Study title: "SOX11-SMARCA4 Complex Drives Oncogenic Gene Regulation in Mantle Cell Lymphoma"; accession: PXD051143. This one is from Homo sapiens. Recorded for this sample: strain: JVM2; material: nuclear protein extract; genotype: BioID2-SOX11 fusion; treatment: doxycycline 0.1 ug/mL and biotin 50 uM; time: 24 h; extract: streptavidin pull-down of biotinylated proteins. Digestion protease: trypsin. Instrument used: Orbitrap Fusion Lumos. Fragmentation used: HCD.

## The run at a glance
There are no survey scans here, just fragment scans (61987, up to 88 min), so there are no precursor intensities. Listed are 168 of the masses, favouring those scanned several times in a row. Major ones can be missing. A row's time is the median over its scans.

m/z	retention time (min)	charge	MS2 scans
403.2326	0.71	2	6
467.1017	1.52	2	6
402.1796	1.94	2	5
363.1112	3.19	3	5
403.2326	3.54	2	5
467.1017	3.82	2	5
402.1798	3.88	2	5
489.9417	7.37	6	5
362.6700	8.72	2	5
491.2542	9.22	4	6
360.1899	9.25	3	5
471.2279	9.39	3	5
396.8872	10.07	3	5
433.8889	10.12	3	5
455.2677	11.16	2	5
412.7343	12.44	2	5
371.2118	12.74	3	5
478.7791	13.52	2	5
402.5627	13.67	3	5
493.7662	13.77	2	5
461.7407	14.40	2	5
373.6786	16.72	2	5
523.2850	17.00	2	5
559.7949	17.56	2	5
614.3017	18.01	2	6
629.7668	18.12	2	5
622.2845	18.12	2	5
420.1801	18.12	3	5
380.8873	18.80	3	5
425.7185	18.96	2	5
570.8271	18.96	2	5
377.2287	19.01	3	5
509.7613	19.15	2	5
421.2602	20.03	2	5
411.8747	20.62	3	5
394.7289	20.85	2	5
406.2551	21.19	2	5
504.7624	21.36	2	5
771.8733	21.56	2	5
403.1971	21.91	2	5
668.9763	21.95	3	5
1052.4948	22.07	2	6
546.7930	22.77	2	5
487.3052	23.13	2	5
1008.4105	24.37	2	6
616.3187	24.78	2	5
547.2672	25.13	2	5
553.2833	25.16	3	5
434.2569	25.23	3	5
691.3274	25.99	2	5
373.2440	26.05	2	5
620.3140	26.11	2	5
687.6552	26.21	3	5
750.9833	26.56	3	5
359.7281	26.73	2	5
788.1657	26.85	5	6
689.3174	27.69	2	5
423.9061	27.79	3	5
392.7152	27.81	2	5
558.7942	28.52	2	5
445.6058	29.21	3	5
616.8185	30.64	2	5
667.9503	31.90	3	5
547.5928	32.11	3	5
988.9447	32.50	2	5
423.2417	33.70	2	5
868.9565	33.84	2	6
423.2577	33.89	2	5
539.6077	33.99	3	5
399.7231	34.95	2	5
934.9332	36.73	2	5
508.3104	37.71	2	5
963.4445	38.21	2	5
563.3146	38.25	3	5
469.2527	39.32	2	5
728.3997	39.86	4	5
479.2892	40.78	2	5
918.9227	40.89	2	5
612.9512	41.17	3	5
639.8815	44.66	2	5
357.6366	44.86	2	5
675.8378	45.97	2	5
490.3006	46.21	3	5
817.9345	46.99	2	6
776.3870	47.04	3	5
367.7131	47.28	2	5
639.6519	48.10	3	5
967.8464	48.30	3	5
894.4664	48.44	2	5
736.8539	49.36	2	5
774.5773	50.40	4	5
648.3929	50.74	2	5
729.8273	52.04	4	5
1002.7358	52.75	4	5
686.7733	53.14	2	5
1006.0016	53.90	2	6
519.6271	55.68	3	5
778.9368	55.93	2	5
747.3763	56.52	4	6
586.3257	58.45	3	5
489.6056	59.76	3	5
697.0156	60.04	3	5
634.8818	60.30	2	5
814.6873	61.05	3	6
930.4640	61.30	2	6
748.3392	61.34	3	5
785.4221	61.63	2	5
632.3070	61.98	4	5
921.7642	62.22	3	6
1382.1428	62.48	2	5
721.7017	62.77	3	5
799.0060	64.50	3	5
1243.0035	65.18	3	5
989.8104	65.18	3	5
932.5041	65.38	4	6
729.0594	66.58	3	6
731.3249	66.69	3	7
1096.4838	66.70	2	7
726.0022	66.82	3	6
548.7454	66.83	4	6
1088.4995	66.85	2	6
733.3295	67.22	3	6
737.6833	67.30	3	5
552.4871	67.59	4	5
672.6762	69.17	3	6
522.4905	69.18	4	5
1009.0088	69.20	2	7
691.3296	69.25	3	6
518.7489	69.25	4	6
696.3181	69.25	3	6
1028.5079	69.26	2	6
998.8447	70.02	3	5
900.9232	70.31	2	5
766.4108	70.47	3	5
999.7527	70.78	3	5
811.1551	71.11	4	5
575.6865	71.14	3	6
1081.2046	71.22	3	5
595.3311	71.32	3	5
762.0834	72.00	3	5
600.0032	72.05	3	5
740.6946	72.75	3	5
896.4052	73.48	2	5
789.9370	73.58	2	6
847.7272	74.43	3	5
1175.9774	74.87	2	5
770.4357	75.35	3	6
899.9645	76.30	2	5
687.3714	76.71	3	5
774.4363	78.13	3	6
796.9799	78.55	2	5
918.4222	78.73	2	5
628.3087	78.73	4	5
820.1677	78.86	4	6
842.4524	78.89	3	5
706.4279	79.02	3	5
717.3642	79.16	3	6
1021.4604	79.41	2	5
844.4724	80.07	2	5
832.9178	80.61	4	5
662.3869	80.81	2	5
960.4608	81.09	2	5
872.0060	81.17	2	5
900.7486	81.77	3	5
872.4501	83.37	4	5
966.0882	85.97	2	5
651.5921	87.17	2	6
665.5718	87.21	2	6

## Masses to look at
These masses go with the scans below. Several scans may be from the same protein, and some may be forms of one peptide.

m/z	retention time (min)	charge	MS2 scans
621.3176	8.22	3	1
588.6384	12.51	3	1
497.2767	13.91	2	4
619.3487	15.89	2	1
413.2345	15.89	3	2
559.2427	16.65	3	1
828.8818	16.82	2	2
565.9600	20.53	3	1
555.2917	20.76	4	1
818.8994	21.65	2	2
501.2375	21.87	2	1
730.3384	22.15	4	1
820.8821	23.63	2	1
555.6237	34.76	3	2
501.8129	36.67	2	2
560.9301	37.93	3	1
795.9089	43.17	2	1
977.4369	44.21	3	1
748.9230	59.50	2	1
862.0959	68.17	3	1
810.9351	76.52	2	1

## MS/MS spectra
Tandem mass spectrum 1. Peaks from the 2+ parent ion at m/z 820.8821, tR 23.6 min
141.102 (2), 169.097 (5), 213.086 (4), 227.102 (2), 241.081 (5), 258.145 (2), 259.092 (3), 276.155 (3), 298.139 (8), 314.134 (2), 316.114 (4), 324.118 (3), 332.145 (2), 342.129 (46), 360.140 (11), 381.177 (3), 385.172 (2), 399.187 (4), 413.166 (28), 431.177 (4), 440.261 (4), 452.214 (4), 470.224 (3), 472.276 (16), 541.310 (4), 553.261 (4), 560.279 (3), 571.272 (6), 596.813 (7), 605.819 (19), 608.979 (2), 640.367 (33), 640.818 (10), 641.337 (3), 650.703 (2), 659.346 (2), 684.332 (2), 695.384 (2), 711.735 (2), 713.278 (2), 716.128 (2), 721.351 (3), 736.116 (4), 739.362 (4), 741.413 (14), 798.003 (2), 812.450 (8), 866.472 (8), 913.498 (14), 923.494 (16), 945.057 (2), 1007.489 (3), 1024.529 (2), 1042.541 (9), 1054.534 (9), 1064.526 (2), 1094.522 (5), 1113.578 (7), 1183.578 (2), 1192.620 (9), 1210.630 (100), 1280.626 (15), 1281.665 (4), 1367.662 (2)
Ions assigned: {"440.261": "y_4", "541.310": "y_5", "866.472": "y_8", "923.494": "y_9", "1054.534": "y_10", "1183.578": "y_11", "1280.626": "y_12", "640.818": "y_12++", "1367.662": "y_13", "684.332": "y_13++", "314.134": "internal ESP"}
Best hit: GSESPEMGPEVTPAPR (confidence 99%)

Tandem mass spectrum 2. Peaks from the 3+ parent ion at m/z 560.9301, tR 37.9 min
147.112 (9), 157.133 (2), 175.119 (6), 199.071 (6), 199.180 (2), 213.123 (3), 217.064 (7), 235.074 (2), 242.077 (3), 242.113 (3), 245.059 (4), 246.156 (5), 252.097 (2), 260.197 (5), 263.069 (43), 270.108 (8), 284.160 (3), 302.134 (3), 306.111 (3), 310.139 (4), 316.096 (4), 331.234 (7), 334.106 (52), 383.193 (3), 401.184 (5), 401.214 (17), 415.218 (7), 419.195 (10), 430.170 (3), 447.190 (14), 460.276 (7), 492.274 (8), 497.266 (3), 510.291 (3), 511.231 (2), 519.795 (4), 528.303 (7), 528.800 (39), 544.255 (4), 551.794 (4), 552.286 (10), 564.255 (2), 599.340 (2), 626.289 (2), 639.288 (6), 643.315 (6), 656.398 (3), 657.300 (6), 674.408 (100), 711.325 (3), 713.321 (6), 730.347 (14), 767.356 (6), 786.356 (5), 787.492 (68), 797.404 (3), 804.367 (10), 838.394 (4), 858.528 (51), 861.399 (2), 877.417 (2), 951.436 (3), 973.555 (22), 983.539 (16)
Ions assigned: {"175.119": "y_1", "401.214": "y_3", "643.315": "y_5", "730.347": "y_6", "877.417": "y_7", "430.170": "b_3", "657.300": "b_5", "804.367": "b_6", "951.436": "b_7", "626.289": "y_5-NH3", "713.321": "y_6-NH3", "511.231": "b_4-H2O", "639.288": "b_5-H2O", "786.356": "b_6-H2O"}
Best hit: EYHVQFFSNQPER (confidence 90%)
Looks chimeric with: M[+15.9949]DAILTEAIK [z=2] - y_1 147.112, y_2 260.197, b_2 263.069, y_3 331.234, b_3 334.106, b_4 447.190, y_4 460.276, y_6 674.408, y_7 787.492, y_8 858.528, b_8 861.399, y_9 973.555

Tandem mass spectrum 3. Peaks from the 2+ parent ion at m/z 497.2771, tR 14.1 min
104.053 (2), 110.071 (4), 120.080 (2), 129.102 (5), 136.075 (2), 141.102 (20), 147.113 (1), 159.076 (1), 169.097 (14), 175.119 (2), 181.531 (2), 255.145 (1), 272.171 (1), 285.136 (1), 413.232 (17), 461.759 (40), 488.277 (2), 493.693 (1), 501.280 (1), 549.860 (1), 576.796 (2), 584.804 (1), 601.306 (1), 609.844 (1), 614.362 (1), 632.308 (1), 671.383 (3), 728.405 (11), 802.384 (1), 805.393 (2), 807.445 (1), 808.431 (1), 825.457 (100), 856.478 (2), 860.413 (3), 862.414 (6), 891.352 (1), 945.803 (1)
Ions assigned: {"175.119": "y_1", "272.171": "y_2", "501.280": "y_4", "614.362": "y_5", "671.383": "y_6", "728.405": "y_7", "825.457": "y_8", "413.232": "y_8++", "461.759": "y_9++", "169.097": "b_2", "255.145": "y_2-NH3", "807.445": "y_8-H2O", "808.431": "y_8-NH3", "141.102": "a_2", "488.277": "precursor-H2O++"}
Best hit: APPGGLTQPR (confidence 99%)

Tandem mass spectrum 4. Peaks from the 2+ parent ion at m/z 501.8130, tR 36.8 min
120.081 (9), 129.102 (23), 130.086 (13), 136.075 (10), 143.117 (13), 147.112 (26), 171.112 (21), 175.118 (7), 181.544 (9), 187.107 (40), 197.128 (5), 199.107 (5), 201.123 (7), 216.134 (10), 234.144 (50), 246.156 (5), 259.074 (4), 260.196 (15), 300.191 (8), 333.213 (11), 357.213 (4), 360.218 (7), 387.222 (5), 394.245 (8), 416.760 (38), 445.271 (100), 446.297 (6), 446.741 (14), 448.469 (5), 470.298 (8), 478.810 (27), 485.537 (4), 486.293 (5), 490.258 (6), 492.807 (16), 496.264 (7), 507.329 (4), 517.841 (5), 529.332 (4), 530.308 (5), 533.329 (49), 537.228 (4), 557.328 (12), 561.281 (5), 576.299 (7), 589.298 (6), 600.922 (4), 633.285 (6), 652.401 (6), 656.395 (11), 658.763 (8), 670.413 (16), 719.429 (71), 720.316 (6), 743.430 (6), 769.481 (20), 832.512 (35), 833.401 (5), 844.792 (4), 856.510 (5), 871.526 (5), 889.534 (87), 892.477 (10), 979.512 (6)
Ions assigned: {"147.112": "y_1", "234.144": "y_2", "333.213": "y_3", "446.297": "y_4", "533.329": "y_5", "719.429": "y_6", "360.218": "y_6++", "832.512": "y_7", "416.760": "y_7++", "889.534": "y_8", "445.271": "y_8++", "171.112": "b_2", "470.298": "b_4", "557.328": "b_5", "670.413": "b_6", "769.481": "b_7", "856.510": "b_8", "129.102": "y_1-H2O", "130.086": "y_1-NH3", "216.134": "y_2-H2O", "871.526": "y_8-H2O", "652.401": "b_6-H2O", "143.117": "a_2", "529.332": "a_5", "492.807": "precursor-H2O++", "187.107": "internal VS", "201.123": "internal SL", "300.191": "internal LK[+58.0055]", "357.213": "internal GLK[+58.0055]", "387.222": "internal LK[+58.0055]S", "486.293": "internal K[+58.0055]SLV"}
Best hit: LGLK[+58.0055]SLVSK (confidence 50%); LGIK[+58.0055]SLVSK (confidence 25%)
The sequence fits with Ile and with Leu.

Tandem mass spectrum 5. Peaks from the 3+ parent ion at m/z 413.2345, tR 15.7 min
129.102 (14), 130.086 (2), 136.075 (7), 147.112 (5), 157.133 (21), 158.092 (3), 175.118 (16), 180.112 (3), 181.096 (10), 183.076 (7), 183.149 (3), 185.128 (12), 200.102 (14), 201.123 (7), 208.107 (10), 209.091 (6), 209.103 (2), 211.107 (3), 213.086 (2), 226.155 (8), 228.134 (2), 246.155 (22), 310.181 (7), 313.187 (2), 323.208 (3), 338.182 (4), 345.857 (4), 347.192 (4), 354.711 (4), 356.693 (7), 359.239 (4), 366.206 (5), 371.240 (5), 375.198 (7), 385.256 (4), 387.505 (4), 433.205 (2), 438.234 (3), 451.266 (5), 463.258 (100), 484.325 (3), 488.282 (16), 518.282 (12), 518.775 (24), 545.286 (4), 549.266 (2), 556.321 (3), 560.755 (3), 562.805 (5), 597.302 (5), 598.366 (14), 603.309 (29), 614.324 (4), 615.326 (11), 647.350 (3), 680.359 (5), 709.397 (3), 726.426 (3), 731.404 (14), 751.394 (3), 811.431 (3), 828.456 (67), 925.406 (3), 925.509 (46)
Ions assigned: {"175.118": "y_1", "246.155": "y_2", "375.198": "y_3", "488.282": "y_4", "603.309": "y_5", "731.404": "y_6", "366.206": "y_6++", "828.456": "y_7", "925.509": "y_8", "463.258": "y_8++", "562.805": "y_10++", "185.128": "b_2", "313.187": "b_3", "158.092": "y_1-NH3", "811.431": "y_7-NH3", "518.282": "y_9-H2O++", "518.775": "y_9-NH3++", "157.133": "a_2", "200.102": "internal AQ", "226.155": "internal PK", "323.208": "internal PPK", "438.234": "internal PPKD", "451.266": "internal QPPK", "680.359": "internal PPKDLE"}
Best hit: LAQPPKDLEAR (confidence 99%)

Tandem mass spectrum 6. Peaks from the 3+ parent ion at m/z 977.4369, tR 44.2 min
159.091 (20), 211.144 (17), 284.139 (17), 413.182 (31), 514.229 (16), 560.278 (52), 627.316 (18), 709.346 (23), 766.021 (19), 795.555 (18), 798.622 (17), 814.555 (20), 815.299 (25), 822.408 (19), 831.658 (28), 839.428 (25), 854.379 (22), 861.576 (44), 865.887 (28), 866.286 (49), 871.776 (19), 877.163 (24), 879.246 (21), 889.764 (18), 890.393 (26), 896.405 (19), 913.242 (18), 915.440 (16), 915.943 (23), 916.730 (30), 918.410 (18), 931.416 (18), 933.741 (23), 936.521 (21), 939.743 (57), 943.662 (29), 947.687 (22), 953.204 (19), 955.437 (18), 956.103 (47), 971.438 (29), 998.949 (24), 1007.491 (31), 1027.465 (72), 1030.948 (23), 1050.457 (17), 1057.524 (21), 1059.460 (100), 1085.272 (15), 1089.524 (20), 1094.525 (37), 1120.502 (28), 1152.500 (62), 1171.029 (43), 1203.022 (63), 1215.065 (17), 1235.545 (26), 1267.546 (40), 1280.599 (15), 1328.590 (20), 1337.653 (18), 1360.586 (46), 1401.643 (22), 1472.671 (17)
Ions assigned: {"931.416": "y_9", "1401.643": "y_14", "1472.671": "y_15", "865.887": "y_18++", "1030.948": "y_22++", "1059.460": "y_23++", "1152.500": "y_24++", "1203.022": "y_25++", "1267.546": "y_26++", "1360.586": "y_27++", "939.743": "y_28+++", "211.144": "b_2", "627.316": "b_5", "998.949": "y_22-CH4SO++", "1027.465": "y_23-CH4SO++", "1050.457": "y_23-H2O++", "1120.502": "y_24-CH4SO++", "1171.029": "y_25-CH4SO++", "1235.545": "y_26-CH4SO++", "1328.590": "y_27-CH4SO++", "956.103": "precursor-CH4SO+++", "971.438": "precursor-H2O+++", "413.182": "internal PWE", "514.229": "internal PWET", "159.091": "W immonium"}
Best hit: LPWETWGSGGEGNSAGGAERPGPM[+15.9949]GEAEK (confidence 90%)

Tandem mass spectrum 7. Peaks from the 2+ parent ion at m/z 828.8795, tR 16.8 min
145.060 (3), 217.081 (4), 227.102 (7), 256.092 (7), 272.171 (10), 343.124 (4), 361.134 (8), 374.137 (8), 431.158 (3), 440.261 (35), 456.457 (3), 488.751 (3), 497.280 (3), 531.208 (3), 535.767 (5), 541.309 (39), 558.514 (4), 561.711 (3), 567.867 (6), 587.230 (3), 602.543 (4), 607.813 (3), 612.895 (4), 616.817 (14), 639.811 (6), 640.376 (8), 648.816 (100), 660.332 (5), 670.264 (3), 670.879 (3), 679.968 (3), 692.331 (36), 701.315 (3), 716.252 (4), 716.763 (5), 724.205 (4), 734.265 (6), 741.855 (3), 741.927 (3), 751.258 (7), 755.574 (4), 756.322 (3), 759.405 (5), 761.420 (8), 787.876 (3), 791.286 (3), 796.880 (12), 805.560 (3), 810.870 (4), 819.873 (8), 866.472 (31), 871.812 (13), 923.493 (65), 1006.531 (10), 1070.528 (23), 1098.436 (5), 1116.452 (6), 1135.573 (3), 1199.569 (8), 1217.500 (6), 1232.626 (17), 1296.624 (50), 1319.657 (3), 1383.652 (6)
Compared with scan 1, the neutral mass is about 15.99 Da heavier. Shared peaks include scan 1's y_4, y_5, y_8 and y_9. Moved by the same mass, divided by the ion's charge: that scan's y_10 to 1070.528, y_11 to 1199.569, y_12 to 1296.624, y_12++ to 648.816, y_13 to 1383.652.
Ions assigned: {"272.171": "y_2", "440.261": "y_4", "541.309": "y_5", "640.376": "y_6", "866.472": "y_8", "923.493": "y_9", "1070.528": "y_10", "535.767": "y_10++", "1199.569": "y_11", "1296.624": "y_12", "648.816": "y_12++", "1383.652": "y_13", "692.331": "y_13++", "145.060": "b_2", "361.134": "b_4", "587.230": "b_6", "734.265": "b_7", "791.286": "b_8", "1116.452": "b_11", "1217.500": "b_12", "1006.531": "y_10-CH4SO", "1135.573": "y_11-CH4SO", "1232.626": "y_12-CH4SO", "616.817": "y_12-CH4SO++", "639.811": "y_12-H2O++", "1319.657": "y_13-CH4SO", "660.332": "y_13-CH4SO++", "256.092": "b_3-H2O", "343.124": "b_4-H2O", "670.264": "b_7-CH4SO", "716.252": "b_7-H2O", "1098.436": "b_11-H2O", "796.880": "precursor-CH4SO++", "819.873": "precursor-H2O++", "217.081": "internal SE", "227.102": "internal PE", "374.137": "internal PEM[+15.9949]", "431.158": "internal PEM[+15.9949]G"}
Best hit: GSESPEM[+15.9949]GPEVTPAPR (confidence 99%)

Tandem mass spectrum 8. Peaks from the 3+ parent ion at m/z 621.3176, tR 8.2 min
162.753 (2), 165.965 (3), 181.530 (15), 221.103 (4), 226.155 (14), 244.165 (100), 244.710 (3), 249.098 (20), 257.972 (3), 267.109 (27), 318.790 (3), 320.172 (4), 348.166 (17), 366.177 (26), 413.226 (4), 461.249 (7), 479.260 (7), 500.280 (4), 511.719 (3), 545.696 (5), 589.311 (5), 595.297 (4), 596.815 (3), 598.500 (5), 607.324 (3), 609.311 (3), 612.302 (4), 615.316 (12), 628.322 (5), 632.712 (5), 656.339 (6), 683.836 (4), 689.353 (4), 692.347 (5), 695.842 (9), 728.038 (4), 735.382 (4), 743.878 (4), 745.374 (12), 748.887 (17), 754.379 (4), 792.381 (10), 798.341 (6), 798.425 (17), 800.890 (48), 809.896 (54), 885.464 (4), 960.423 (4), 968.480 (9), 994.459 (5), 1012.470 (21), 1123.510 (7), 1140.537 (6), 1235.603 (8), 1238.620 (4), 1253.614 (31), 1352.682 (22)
Ions assigned: {"244.165": "y_2", "968.480": "y_8", "628.322": "y_11++", "692.347": "y_12++", "748.887": "y_13++", "798.425": "y_14++", "267.109": "b_2", "366.177": "b_3", "479.260": "b_4", "607.324": "b_5", "809.896": "b_14++", "226.155": "y_2-H2O", "735.382": "y_6-H2O", "683.836": "y_12-NH3++", "249.098": "b_2-H2O", "348.166": "b_3-H2O", "461.249": "b_4-H2O", "589.311": "b_5-H2O", "743.878": "b_13-NH3++", "800.890": "b_14-H2O++", "615.316": "precursor-H2O+++"}
Best hit: EHVLQSSLSQEHKDPK (confidence 90%)

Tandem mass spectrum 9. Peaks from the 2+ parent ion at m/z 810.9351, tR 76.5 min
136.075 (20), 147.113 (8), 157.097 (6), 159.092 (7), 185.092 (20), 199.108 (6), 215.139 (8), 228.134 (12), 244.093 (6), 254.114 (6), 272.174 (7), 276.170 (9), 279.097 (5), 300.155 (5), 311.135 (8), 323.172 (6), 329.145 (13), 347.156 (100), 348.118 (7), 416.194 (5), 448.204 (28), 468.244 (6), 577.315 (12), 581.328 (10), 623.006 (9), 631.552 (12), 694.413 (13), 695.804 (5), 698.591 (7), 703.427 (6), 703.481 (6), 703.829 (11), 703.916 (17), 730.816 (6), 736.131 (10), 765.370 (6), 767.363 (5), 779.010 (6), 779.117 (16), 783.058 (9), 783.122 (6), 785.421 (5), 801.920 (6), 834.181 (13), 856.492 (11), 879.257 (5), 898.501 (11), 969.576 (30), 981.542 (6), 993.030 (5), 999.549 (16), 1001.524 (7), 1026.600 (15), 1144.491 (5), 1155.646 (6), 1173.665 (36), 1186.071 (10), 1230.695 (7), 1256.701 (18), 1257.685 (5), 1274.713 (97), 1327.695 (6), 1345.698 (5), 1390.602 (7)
Ions assigned: {"347.156": "y_4", "448.204": "y_5", "765.370": "y_8", "1345.698": "y_13", "276.170": "b_2", "856.492": "b_7", "969.576": "b_8", "1026.600": "b_9", "1173.665": "b_10", "1274.713": "b_11", "329.145": "y_4-H2O", "1327.695": "y_13-H2O", "1155.646": "b_10-H2O", "1256.701": "b_11-H2O", "1257.685": "b_11-NH3", "157.097": "internal PS-CO", "185.092": "internal PS", "199.108": "internal TP", "468.244": "internal PIEQ", "581.328": "internal PIEQL", "694.413": "internal PIEQLL"}
Best hit: FKPIEQLLGFTPSSG (confidence 90%)

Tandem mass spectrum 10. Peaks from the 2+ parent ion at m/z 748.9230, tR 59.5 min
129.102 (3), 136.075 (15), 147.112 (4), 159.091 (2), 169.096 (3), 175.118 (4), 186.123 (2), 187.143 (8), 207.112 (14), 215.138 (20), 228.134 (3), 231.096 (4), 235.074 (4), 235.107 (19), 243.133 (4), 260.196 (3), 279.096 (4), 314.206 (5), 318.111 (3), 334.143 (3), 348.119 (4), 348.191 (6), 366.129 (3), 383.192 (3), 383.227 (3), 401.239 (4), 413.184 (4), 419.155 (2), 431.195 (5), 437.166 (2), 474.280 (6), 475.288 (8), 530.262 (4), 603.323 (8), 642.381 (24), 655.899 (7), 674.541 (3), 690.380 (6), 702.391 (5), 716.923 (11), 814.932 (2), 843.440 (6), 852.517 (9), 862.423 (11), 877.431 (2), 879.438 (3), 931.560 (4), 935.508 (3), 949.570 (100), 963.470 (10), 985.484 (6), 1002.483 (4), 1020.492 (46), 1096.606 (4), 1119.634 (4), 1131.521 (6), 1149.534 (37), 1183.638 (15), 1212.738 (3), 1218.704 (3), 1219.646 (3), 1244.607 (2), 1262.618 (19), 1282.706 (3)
Ions assigned: {"147.112": "y_1", "260.196": "y_2", "642.381": "y_6", "852.517": "y_8", "949.570": "y_9", "475.288": "y_9++", "1096.606": "y_10", "1183.638": "y_11", "1282.706": "y_12", "215.138": "b_2", "314.206": "b_3", "401.239": "b_4", "129.102": "y_1-H2O", "931.560": "y_9-H2O", "1119.634": "y_11-CH4SO", "1218.704": "y_12-CH4SO", "383.227": "b_4-H2O", "530.262": "b_5-H2O", "1219.646": "b_12-H2O", "187.143": "a_2", "716.923": "precursor-CH4SO++", "235.074": "internal SM[+15.9949]", "334.143": "internal VSM[+15.9949]", "383.192": "internal PGLD", "431.195": "internal VSM[+15.9949]P"}
Best hit: TLVSM[+15.9949]PPLPGLDLK (confidence 99%)
Looks chimeric with: AYLEGTC[+57.0215]VEWLR [z=2] - y_1 175.118, b_2 235.107, b_3 348.191, y_3 474.280, y_4 603.323, y_5 702.391, y_6 862.423, y_7 963.470, y_8 1020.492, y_9 1149.534, y_10 1262.618

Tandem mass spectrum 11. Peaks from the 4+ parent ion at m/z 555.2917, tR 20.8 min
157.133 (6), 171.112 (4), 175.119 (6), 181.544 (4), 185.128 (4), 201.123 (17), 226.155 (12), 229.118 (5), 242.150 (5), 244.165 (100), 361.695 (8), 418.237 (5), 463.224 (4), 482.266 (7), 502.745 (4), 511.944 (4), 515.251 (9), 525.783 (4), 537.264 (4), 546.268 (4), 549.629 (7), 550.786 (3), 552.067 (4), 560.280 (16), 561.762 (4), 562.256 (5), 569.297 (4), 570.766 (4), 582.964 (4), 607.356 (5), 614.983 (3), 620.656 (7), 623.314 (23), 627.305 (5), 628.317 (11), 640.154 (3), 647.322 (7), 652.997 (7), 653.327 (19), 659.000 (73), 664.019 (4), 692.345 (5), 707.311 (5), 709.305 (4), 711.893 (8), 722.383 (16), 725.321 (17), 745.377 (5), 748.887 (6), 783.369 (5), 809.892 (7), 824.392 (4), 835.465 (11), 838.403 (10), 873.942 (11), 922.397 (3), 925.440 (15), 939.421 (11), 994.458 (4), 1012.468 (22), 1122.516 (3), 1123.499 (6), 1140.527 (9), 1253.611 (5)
Compared with scan 8, the neutral mass is about 356.21 Da heavier. The peaks in common include that scan's y_2, y_11++, y_12++ and y_13++. Moved by the same mass: that scan's b_2 to 623.314 (b_5 here), b_3 to 722.383 (b_6 here), b_4 to 835.465 (b_7 here).
Ions assigned: {"244.165": "y_2", "628.317": "y_11++", "692.345": "y_12++", "748.887": "y_13++", "664.019": "y_17+++", "229.118": "b_2", "623.314": "b_5", "722.383": "b_6", "361.695": "b_6++", "835.465": "b_7", "418.237": "b_7++", "482.266": "b_8++", "525.783": "b_9++", "569.297": "b_10++", "620.656": "b_16+++", "659.000": "b_17+++", "226.155": "y_2-H2O", "201.123": "a_2", "550.786": "precursor-H2O++++", "242.150": "internal LQ"}
Best hit: DLKEHVLQSSLSQEHKDPK (confidence 99%)

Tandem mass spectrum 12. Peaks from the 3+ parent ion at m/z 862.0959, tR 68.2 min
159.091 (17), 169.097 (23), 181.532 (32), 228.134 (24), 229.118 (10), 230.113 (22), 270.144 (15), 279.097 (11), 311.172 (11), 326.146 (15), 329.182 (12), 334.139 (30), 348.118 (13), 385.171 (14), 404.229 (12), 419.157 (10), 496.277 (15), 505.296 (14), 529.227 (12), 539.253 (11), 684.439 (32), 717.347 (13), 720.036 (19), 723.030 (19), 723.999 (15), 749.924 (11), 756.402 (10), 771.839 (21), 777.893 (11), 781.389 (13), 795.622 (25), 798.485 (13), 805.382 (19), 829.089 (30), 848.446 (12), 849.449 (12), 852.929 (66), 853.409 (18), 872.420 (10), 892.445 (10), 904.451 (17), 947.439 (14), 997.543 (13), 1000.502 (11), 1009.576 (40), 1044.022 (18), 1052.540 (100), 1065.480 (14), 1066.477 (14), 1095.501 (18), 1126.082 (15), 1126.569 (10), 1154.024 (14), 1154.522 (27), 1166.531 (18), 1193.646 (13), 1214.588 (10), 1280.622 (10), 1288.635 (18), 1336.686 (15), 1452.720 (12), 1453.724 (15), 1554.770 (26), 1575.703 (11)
Ions assigned: {"684.439": "y_6", "798.485": "y_7", "1009.576": "y_9", "505.296": "y_9++", "1052.540": "y_18++", "1126.082": "y_19++", "334.139": "b_3", "1575.703": "b_13", "1044.022": "y_18-NH3++", "311.172": "internal NPV", "326.146": "internal NPN"}
Best hit: DAFFPPLHQFC[+57.0215]TNPNNPVTVIR (confidence 60%)

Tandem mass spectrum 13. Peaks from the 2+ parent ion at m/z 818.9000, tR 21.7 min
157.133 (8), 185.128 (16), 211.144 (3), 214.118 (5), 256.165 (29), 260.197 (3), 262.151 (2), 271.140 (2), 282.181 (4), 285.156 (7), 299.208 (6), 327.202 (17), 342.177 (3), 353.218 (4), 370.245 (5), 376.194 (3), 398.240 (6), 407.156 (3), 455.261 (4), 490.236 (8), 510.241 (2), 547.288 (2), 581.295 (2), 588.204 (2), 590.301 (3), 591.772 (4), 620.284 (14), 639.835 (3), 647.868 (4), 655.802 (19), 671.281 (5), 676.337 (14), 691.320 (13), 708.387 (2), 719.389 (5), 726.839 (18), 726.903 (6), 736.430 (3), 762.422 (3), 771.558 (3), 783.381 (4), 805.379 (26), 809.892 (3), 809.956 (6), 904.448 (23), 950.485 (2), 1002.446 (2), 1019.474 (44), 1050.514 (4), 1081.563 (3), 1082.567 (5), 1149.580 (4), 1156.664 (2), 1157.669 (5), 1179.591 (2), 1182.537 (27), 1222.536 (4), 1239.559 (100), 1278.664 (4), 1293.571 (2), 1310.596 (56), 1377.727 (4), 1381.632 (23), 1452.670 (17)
Ions assigned: {"262.151": "y_2", "376.194": "y_3", "490.236": "y_4", "676.337": "y_5", "805.379": "y_6", "904.448": "y_7", "1019.474": "y_8", "510.241": "y_8++", "1182.537": "y_9", "591.772": "y_9++", "1239.559": "y_10", "620.284": "y_10++", "1310.596": "y_11", "655.802": "y_11++", "1381.632": "y_12", "691.320": "y_12++", "1452.670": "y_13", "726.839": "y_13++", "783.381": "y_14++", "185.128": "b_2", "256.165": "b_3", "327.202": "b_4", "398.240": "b_5", "455.261": "b_6", "1002.446": "y_8-NH3", "1222.536": "y_10-NH3", "1293.571": "y_11-NH3", "157.133": "a_2", "299.208": "a_4", "370.245": "a_5", "809.892": "precursor-H2O++", "214.118": "internal AAA", "271.140": "internal AAAG", "407.156": "internal AGYD"}
Best hit: ALAAAGYDVEK[+58.0055]NNSR (confidence 75%)

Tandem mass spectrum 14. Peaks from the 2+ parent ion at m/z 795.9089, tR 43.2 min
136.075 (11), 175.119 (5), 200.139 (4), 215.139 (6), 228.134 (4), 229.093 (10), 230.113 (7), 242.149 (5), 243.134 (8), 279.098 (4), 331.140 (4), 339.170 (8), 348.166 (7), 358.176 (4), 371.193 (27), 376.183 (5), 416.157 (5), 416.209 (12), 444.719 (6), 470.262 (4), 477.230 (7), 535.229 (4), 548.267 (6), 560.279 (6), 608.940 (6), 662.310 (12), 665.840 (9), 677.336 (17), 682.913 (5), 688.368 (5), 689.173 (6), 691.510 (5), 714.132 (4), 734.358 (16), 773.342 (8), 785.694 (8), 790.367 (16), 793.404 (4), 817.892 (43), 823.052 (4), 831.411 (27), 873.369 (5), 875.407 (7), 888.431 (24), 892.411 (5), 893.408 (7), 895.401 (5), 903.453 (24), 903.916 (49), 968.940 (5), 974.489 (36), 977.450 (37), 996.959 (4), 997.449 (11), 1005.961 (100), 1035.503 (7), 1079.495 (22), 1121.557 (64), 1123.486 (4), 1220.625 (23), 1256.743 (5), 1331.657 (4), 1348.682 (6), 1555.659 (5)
Ions assigned: {"376.183": "y_4", "477.230": "y_5", "548.267": "y_6", "662.310": "y_7", "790.367": "y_8", "903.453": "y_9", "974.489": "y_10", "1121.557": "y_11", "1220.625": "y_12", "1348.682": "y_13", "243.134": "b_2", "371.193": "b_3", "470.262": "b_4", "688.368": "b_6", "358.176": "y_4-H2O", "773.342": "y_8-NH3", "1331.657": "y_13-NH3", "665.840": "y_13-H2O++", "215.139": "a_2", "230.113": "internal ATG"}
Best hit: IEQVFALQNATGDGK (confidence 99%)

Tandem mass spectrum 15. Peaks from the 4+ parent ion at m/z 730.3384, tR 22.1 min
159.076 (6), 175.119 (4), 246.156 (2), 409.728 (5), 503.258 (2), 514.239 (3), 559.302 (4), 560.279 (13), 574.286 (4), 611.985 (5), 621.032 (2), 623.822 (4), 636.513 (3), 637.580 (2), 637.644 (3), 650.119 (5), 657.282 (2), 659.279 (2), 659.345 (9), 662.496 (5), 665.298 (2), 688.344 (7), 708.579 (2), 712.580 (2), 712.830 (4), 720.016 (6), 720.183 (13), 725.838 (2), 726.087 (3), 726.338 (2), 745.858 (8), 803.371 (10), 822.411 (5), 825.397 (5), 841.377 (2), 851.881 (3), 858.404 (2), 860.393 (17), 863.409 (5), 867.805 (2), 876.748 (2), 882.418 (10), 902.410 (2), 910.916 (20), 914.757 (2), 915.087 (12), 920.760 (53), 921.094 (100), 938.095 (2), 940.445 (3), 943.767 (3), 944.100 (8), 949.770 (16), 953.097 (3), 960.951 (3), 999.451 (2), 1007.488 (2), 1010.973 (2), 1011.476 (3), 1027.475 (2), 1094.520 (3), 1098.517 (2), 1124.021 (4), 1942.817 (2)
Ions assigned: {"175.119": "y_1", "409.728": "y_6++", "559.302": "y_9++", "623.822": "y_10++", "688.344": "y_11++", "745.858": "y_12++", "803.371": "y_13++", "860.393": "y_14++", "910.916": "y_15++", "1010.973": "y_17++", "1124.021": "y_19++", "825.397": "y_21+++", "863.409": "y_22+++", "882.418": "y_23+++", "920.760": "y_24+++", "949.770": "y_25+++", "712.580": "y_25++++", "159.076": "b_2", "999.451": "b_10", "1098.517": "b_11", "851.881": "y_14-NH3++", "902.410": "y_15-NH3++", "725.838": "precursor-H2O++++", "726.087": "precursor-NH3++++", "712.830": "y_25++++ isotope", "726.338": "precursor-NH3++++ isotope", "921.094": "y_24+++ isotope", "1011.476": "y_17++ isotope"}
Best hit: ASN[+0.9840]GNARPETVTNDDEEALDEETKRR (confidence 85%); ASNGN[+0.9840]ARPETVTNDDEEALDEETKRR (confidence 10%)
The site of the modification is ambiguous.

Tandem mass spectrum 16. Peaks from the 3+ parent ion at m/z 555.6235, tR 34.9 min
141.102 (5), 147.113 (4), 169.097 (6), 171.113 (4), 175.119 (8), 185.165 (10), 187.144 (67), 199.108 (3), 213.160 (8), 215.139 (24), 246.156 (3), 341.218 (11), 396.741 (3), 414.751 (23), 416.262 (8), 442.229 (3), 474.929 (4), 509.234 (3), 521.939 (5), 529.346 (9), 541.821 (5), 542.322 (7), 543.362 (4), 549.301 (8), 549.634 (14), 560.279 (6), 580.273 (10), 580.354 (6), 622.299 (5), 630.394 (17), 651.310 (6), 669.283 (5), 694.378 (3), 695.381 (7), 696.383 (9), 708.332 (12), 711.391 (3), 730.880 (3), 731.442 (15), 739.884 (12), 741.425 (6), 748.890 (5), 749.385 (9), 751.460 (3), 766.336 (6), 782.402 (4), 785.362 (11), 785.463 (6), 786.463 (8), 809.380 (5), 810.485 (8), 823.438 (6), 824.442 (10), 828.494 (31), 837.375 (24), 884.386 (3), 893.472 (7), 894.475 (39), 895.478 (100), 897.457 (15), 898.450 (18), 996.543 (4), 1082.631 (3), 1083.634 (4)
Ions assigned: {"175.119": "y_1", "416.262": "y_3", "529.346": "y_4", "630.394": "y_5", "731.442": "y_6", "828.494": "y_7", "414.751": "y_7++", "748.890": "y_15++", "169.097": "b_2", "580.273": "b_7", "651.310": "b_8", "708.332": "b_9", "837.375": "b_10", "810.485": "y_7-H2O", "996.543": "y_9-H2O", "739.884": "y_15-H2O++", "141.102": "a_2", "809.380": "a_10", "509.234": "internal PPGGAE"}
Best hit: APPGGAEAGEPTTLLQR (confidence 99%)

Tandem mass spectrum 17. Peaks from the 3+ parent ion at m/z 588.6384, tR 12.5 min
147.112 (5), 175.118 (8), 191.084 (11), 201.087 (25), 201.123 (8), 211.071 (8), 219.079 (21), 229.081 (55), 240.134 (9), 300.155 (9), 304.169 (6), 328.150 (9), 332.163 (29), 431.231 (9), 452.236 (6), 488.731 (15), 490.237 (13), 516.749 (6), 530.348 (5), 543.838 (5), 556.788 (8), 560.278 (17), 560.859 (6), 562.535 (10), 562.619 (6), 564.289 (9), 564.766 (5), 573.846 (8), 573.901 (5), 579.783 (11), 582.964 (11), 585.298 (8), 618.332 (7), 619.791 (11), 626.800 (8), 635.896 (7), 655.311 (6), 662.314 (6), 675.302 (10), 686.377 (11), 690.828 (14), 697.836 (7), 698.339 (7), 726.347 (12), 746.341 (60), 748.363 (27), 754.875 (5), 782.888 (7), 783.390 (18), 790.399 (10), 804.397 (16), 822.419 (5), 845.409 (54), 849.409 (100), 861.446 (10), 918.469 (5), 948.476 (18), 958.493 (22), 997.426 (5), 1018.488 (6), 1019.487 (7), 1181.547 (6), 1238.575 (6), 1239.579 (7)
Ions assigned: {"175.118": "y_1", "490.237": "y_4", "618.332": "y_5", "804.397": "y_6", "452.236": "y_7++", "1018.488": "y_8", "1181.547": "y_9", "1238.575": "y_10", "619.791": "y_10++", "655.311": "y_11++", "690.828": "y_12++", "726.347": "y_13++", "782.888": "y_14++", "861.446": "b_9", "431.231": "b_9++", "582.964": "precursor-NH3+++", "1019.487": "y_8 isotope", "1239.579": "y_10 isotope"}
Best hit: KALAAAGYDVE[+57.0215]KNNSR (confidence 75%); KALAAAGYDVEK[+57.0215]NNSR (confidence 15%)
The site of the modification is ambiguous.

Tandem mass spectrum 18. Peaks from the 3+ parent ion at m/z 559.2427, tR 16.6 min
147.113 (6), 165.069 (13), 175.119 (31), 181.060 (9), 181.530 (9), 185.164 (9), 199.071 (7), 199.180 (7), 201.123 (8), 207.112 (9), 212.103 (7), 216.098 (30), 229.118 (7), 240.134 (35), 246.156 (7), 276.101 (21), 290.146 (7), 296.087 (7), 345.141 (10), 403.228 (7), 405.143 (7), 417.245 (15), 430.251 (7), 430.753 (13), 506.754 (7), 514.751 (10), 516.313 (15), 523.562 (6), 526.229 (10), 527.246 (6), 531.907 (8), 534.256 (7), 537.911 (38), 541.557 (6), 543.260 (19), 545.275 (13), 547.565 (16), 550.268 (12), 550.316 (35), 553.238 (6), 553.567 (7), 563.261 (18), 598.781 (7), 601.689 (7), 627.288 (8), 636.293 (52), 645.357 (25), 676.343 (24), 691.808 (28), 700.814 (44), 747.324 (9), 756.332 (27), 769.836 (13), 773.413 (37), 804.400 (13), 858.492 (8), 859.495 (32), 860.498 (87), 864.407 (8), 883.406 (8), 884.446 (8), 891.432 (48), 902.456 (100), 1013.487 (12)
Ions assigned: {"175.119": "y_1", "290.146": "y_2", "403.228": "y_3", "563.261": "y_4", "676.343": "y_5", "804.400": "y_6", "891.432": "y_7", "514.751": "y_8++", "543.260": "y_9++", "636.293": "y_11++", "700.814": "y_12++", "276.101": "b_2", "405.143": "b_3", "534.256": "y_9-H2O++", "598.781": "y_10-H2O++", "627.288": "y_11-H2O++", "691.808": "y_12-H2O++", "756.332": "y_13-NH3++", "212.103": "b_2-CH4SO", "537.911": "precursor-CH4SO+++", "553.238": "precursor-H2O+++", "553.567": "precursor-NH3+++"}
Best hit: M[+15.9949]QEGEGHSQLC[+57.0215]LDR (confidence 99%)

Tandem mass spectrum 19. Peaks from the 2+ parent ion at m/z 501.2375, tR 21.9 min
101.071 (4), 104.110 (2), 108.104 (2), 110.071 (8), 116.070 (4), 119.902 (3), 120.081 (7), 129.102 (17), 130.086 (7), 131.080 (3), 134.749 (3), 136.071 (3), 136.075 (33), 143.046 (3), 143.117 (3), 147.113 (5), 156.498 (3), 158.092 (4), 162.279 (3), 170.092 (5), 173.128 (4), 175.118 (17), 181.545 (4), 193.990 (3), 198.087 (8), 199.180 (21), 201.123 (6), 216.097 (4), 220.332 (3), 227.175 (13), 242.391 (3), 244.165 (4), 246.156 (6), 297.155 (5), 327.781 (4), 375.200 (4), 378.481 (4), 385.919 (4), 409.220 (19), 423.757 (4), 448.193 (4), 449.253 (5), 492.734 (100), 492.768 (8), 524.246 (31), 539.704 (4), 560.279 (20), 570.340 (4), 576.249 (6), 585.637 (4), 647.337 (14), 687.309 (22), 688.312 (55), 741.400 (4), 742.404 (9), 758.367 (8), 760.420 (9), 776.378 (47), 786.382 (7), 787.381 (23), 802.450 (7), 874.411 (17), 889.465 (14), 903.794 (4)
Ions assigned: {"175.118": "y_1", "409.220": "y_3", "524.246": "y_4", "687.309": "y_5", "786.382": "y_6", "216.097": "b_2", "158.092": "y_1-NH3", "198.087": "b_2-H2O", "297.155": "b_3-H2O", "101.071": "a_1", "136.075": "Y immonium"}
Best hit: QSVYDAYR (confidence 99%)

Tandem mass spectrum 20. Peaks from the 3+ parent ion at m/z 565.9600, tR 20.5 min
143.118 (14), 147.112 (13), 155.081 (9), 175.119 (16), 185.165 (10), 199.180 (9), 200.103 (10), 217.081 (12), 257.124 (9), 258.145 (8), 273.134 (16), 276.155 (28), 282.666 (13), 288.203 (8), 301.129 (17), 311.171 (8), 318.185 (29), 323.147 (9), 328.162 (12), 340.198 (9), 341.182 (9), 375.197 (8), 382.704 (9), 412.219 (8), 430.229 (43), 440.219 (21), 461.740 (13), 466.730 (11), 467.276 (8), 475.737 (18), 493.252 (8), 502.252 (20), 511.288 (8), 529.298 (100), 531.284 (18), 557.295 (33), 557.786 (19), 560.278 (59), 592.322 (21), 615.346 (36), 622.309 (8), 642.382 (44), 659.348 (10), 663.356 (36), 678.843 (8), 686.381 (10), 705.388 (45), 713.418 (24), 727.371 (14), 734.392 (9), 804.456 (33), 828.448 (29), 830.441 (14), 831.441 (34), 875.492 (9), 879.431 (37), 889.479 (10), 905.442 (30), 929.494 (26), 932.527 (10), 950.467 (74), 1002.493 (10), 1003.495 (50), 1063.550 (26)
Ions assigned: no ion series assigned
Best hit: unassigned

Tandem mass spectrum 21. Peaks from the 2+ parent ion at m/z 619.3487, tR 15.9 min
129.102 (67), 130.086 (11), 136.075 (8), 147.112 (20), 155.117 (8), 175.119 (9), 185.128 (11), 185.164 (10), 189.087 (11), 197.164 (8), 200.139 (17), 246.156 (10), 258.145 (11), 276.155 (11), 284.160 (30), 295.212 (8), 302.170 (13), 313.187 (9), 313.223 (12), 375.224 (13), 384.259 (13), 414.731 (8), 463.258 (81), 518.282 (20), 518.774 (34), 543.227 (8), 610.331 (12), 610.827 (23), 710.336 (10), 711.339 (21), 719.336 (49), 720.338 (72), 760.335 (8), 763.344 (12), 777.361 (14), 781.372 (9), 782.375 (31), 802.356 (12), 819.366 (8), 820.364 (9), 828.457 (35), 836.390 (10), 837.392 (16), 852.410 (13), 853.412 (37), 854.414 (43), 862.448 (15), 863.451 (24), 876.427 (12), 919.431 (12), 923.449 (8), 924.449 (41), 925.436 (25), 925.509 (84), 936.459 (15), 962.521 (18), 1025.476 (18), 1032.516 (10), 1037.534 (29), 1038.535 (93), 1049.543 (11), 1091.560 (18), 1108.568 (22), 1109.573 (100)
The same neutral mass as scan 5, at another charge and at about the same time. Recurring here: scan 5's b_2, b_3, y_1, y_2, y_7, y_8 and y_8++.
Ions assigned: {"175.119": "y_1", "246.156": "y_2", "828.457": "y_7", "414.731": "y_7++", "925.509": "y_8", "463.258": "y_8++", "185.128": "b_2", "313.187": "b_3", "518.282": "y_9-H2O++", "518.774": "y_9-NH3++"}
Best hit: LAQPPKDLEAR (confidence 98%)
Looks chimeric with: KALAAAGYDVEK [z=2] - y_1 147.112, b_2 200.139, y_2 276.155, b_3 313.223, y_3 375.224, b_4 384.259, y_6 710.336, y_7 781.372, y_8 852.410, y_9 923.449

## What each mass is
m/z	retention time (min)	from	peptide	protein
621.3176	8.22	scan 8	EHVLQSSLSQEHKDPK	RFX5
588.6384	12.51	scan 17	KALAAAGYDVE[+57.0215]KNNSR (site uncertain)	H1-4 (or a close relative)
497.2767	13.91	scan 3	APPGGLTQPR	RFX5
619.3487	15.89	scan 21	LAQPPKDLEAR	RFX5
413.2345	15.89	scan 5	LAQPPKDLEAR	RFX5
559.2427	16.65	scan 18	M[+15.9949]QEGEGHSQLC[+57.0215]LDR	GTF3C2
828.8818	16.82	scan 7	GSESPEM[+15.9949]GPEVTPAPR	RFX5
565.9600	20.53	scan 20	no label	-
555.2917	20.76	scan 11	DLKEHVLQSSLSQEHKDPK	RFX5
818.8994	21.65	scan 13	ALAAAGYDVEK[+58.0055]NNSR (uncertain)	H1-4 (or a close relative), if the peptide is right
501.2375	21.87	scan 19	QSVYDAYR	RFX5
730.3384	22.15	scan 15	ASN[+0.9840]GNARPETVTNDDEEALDEETKRR (site uncertain)	RBM25
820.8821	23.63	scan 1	GSESPEMGPEVTPAPR	RFX5
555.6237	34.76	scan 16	APPGGAEAGEPTTLLQR	RFX5
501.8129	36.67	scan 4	LGLK[+58.0055]SLVSK (uncertain)	H1-4 (or a close relative), if the peptide is right
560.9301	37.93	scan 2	EYHVQFFSNQPER	NSD3
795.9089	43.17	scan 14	IEQVFALQNATGDGK	NSD3
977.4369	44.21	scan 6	LPWETWGSGGEGNSAGGAERPGPM[+15.9949]GEAEK	RFX5
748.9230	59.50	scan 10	TLVSM[+15.9949]PPLPGLDLK	RFX5
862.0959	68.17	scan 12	DAFFPPLHQFC[+57.0215]TNPNNPVTVIR (uncertain)	KDM6A, if the peptide is right
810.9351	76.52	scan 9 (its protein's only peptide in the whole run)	FKPIEQLLGFTPSSG	ANAPC16 (rests on one peptide)

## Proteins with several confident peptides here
- Scans 1, 3, 5, 6, 7, 8, 10, 11, 16, 19 and 21: 9 peptides of DNA-binding protein RFX5 (RFX5, P48382). These scans cover residues 17-33, 111-118, 168-197, 284-294, 401-410, 498-526 and 594-612 of its 616 residues.
- Scans 2 and 14: 2 peptides of Histone-lysine N-methyltransferase NSD3 (NSD3, Q9BZ95). These scans cover residues 307-319 and 503-517 of its 1437 residues.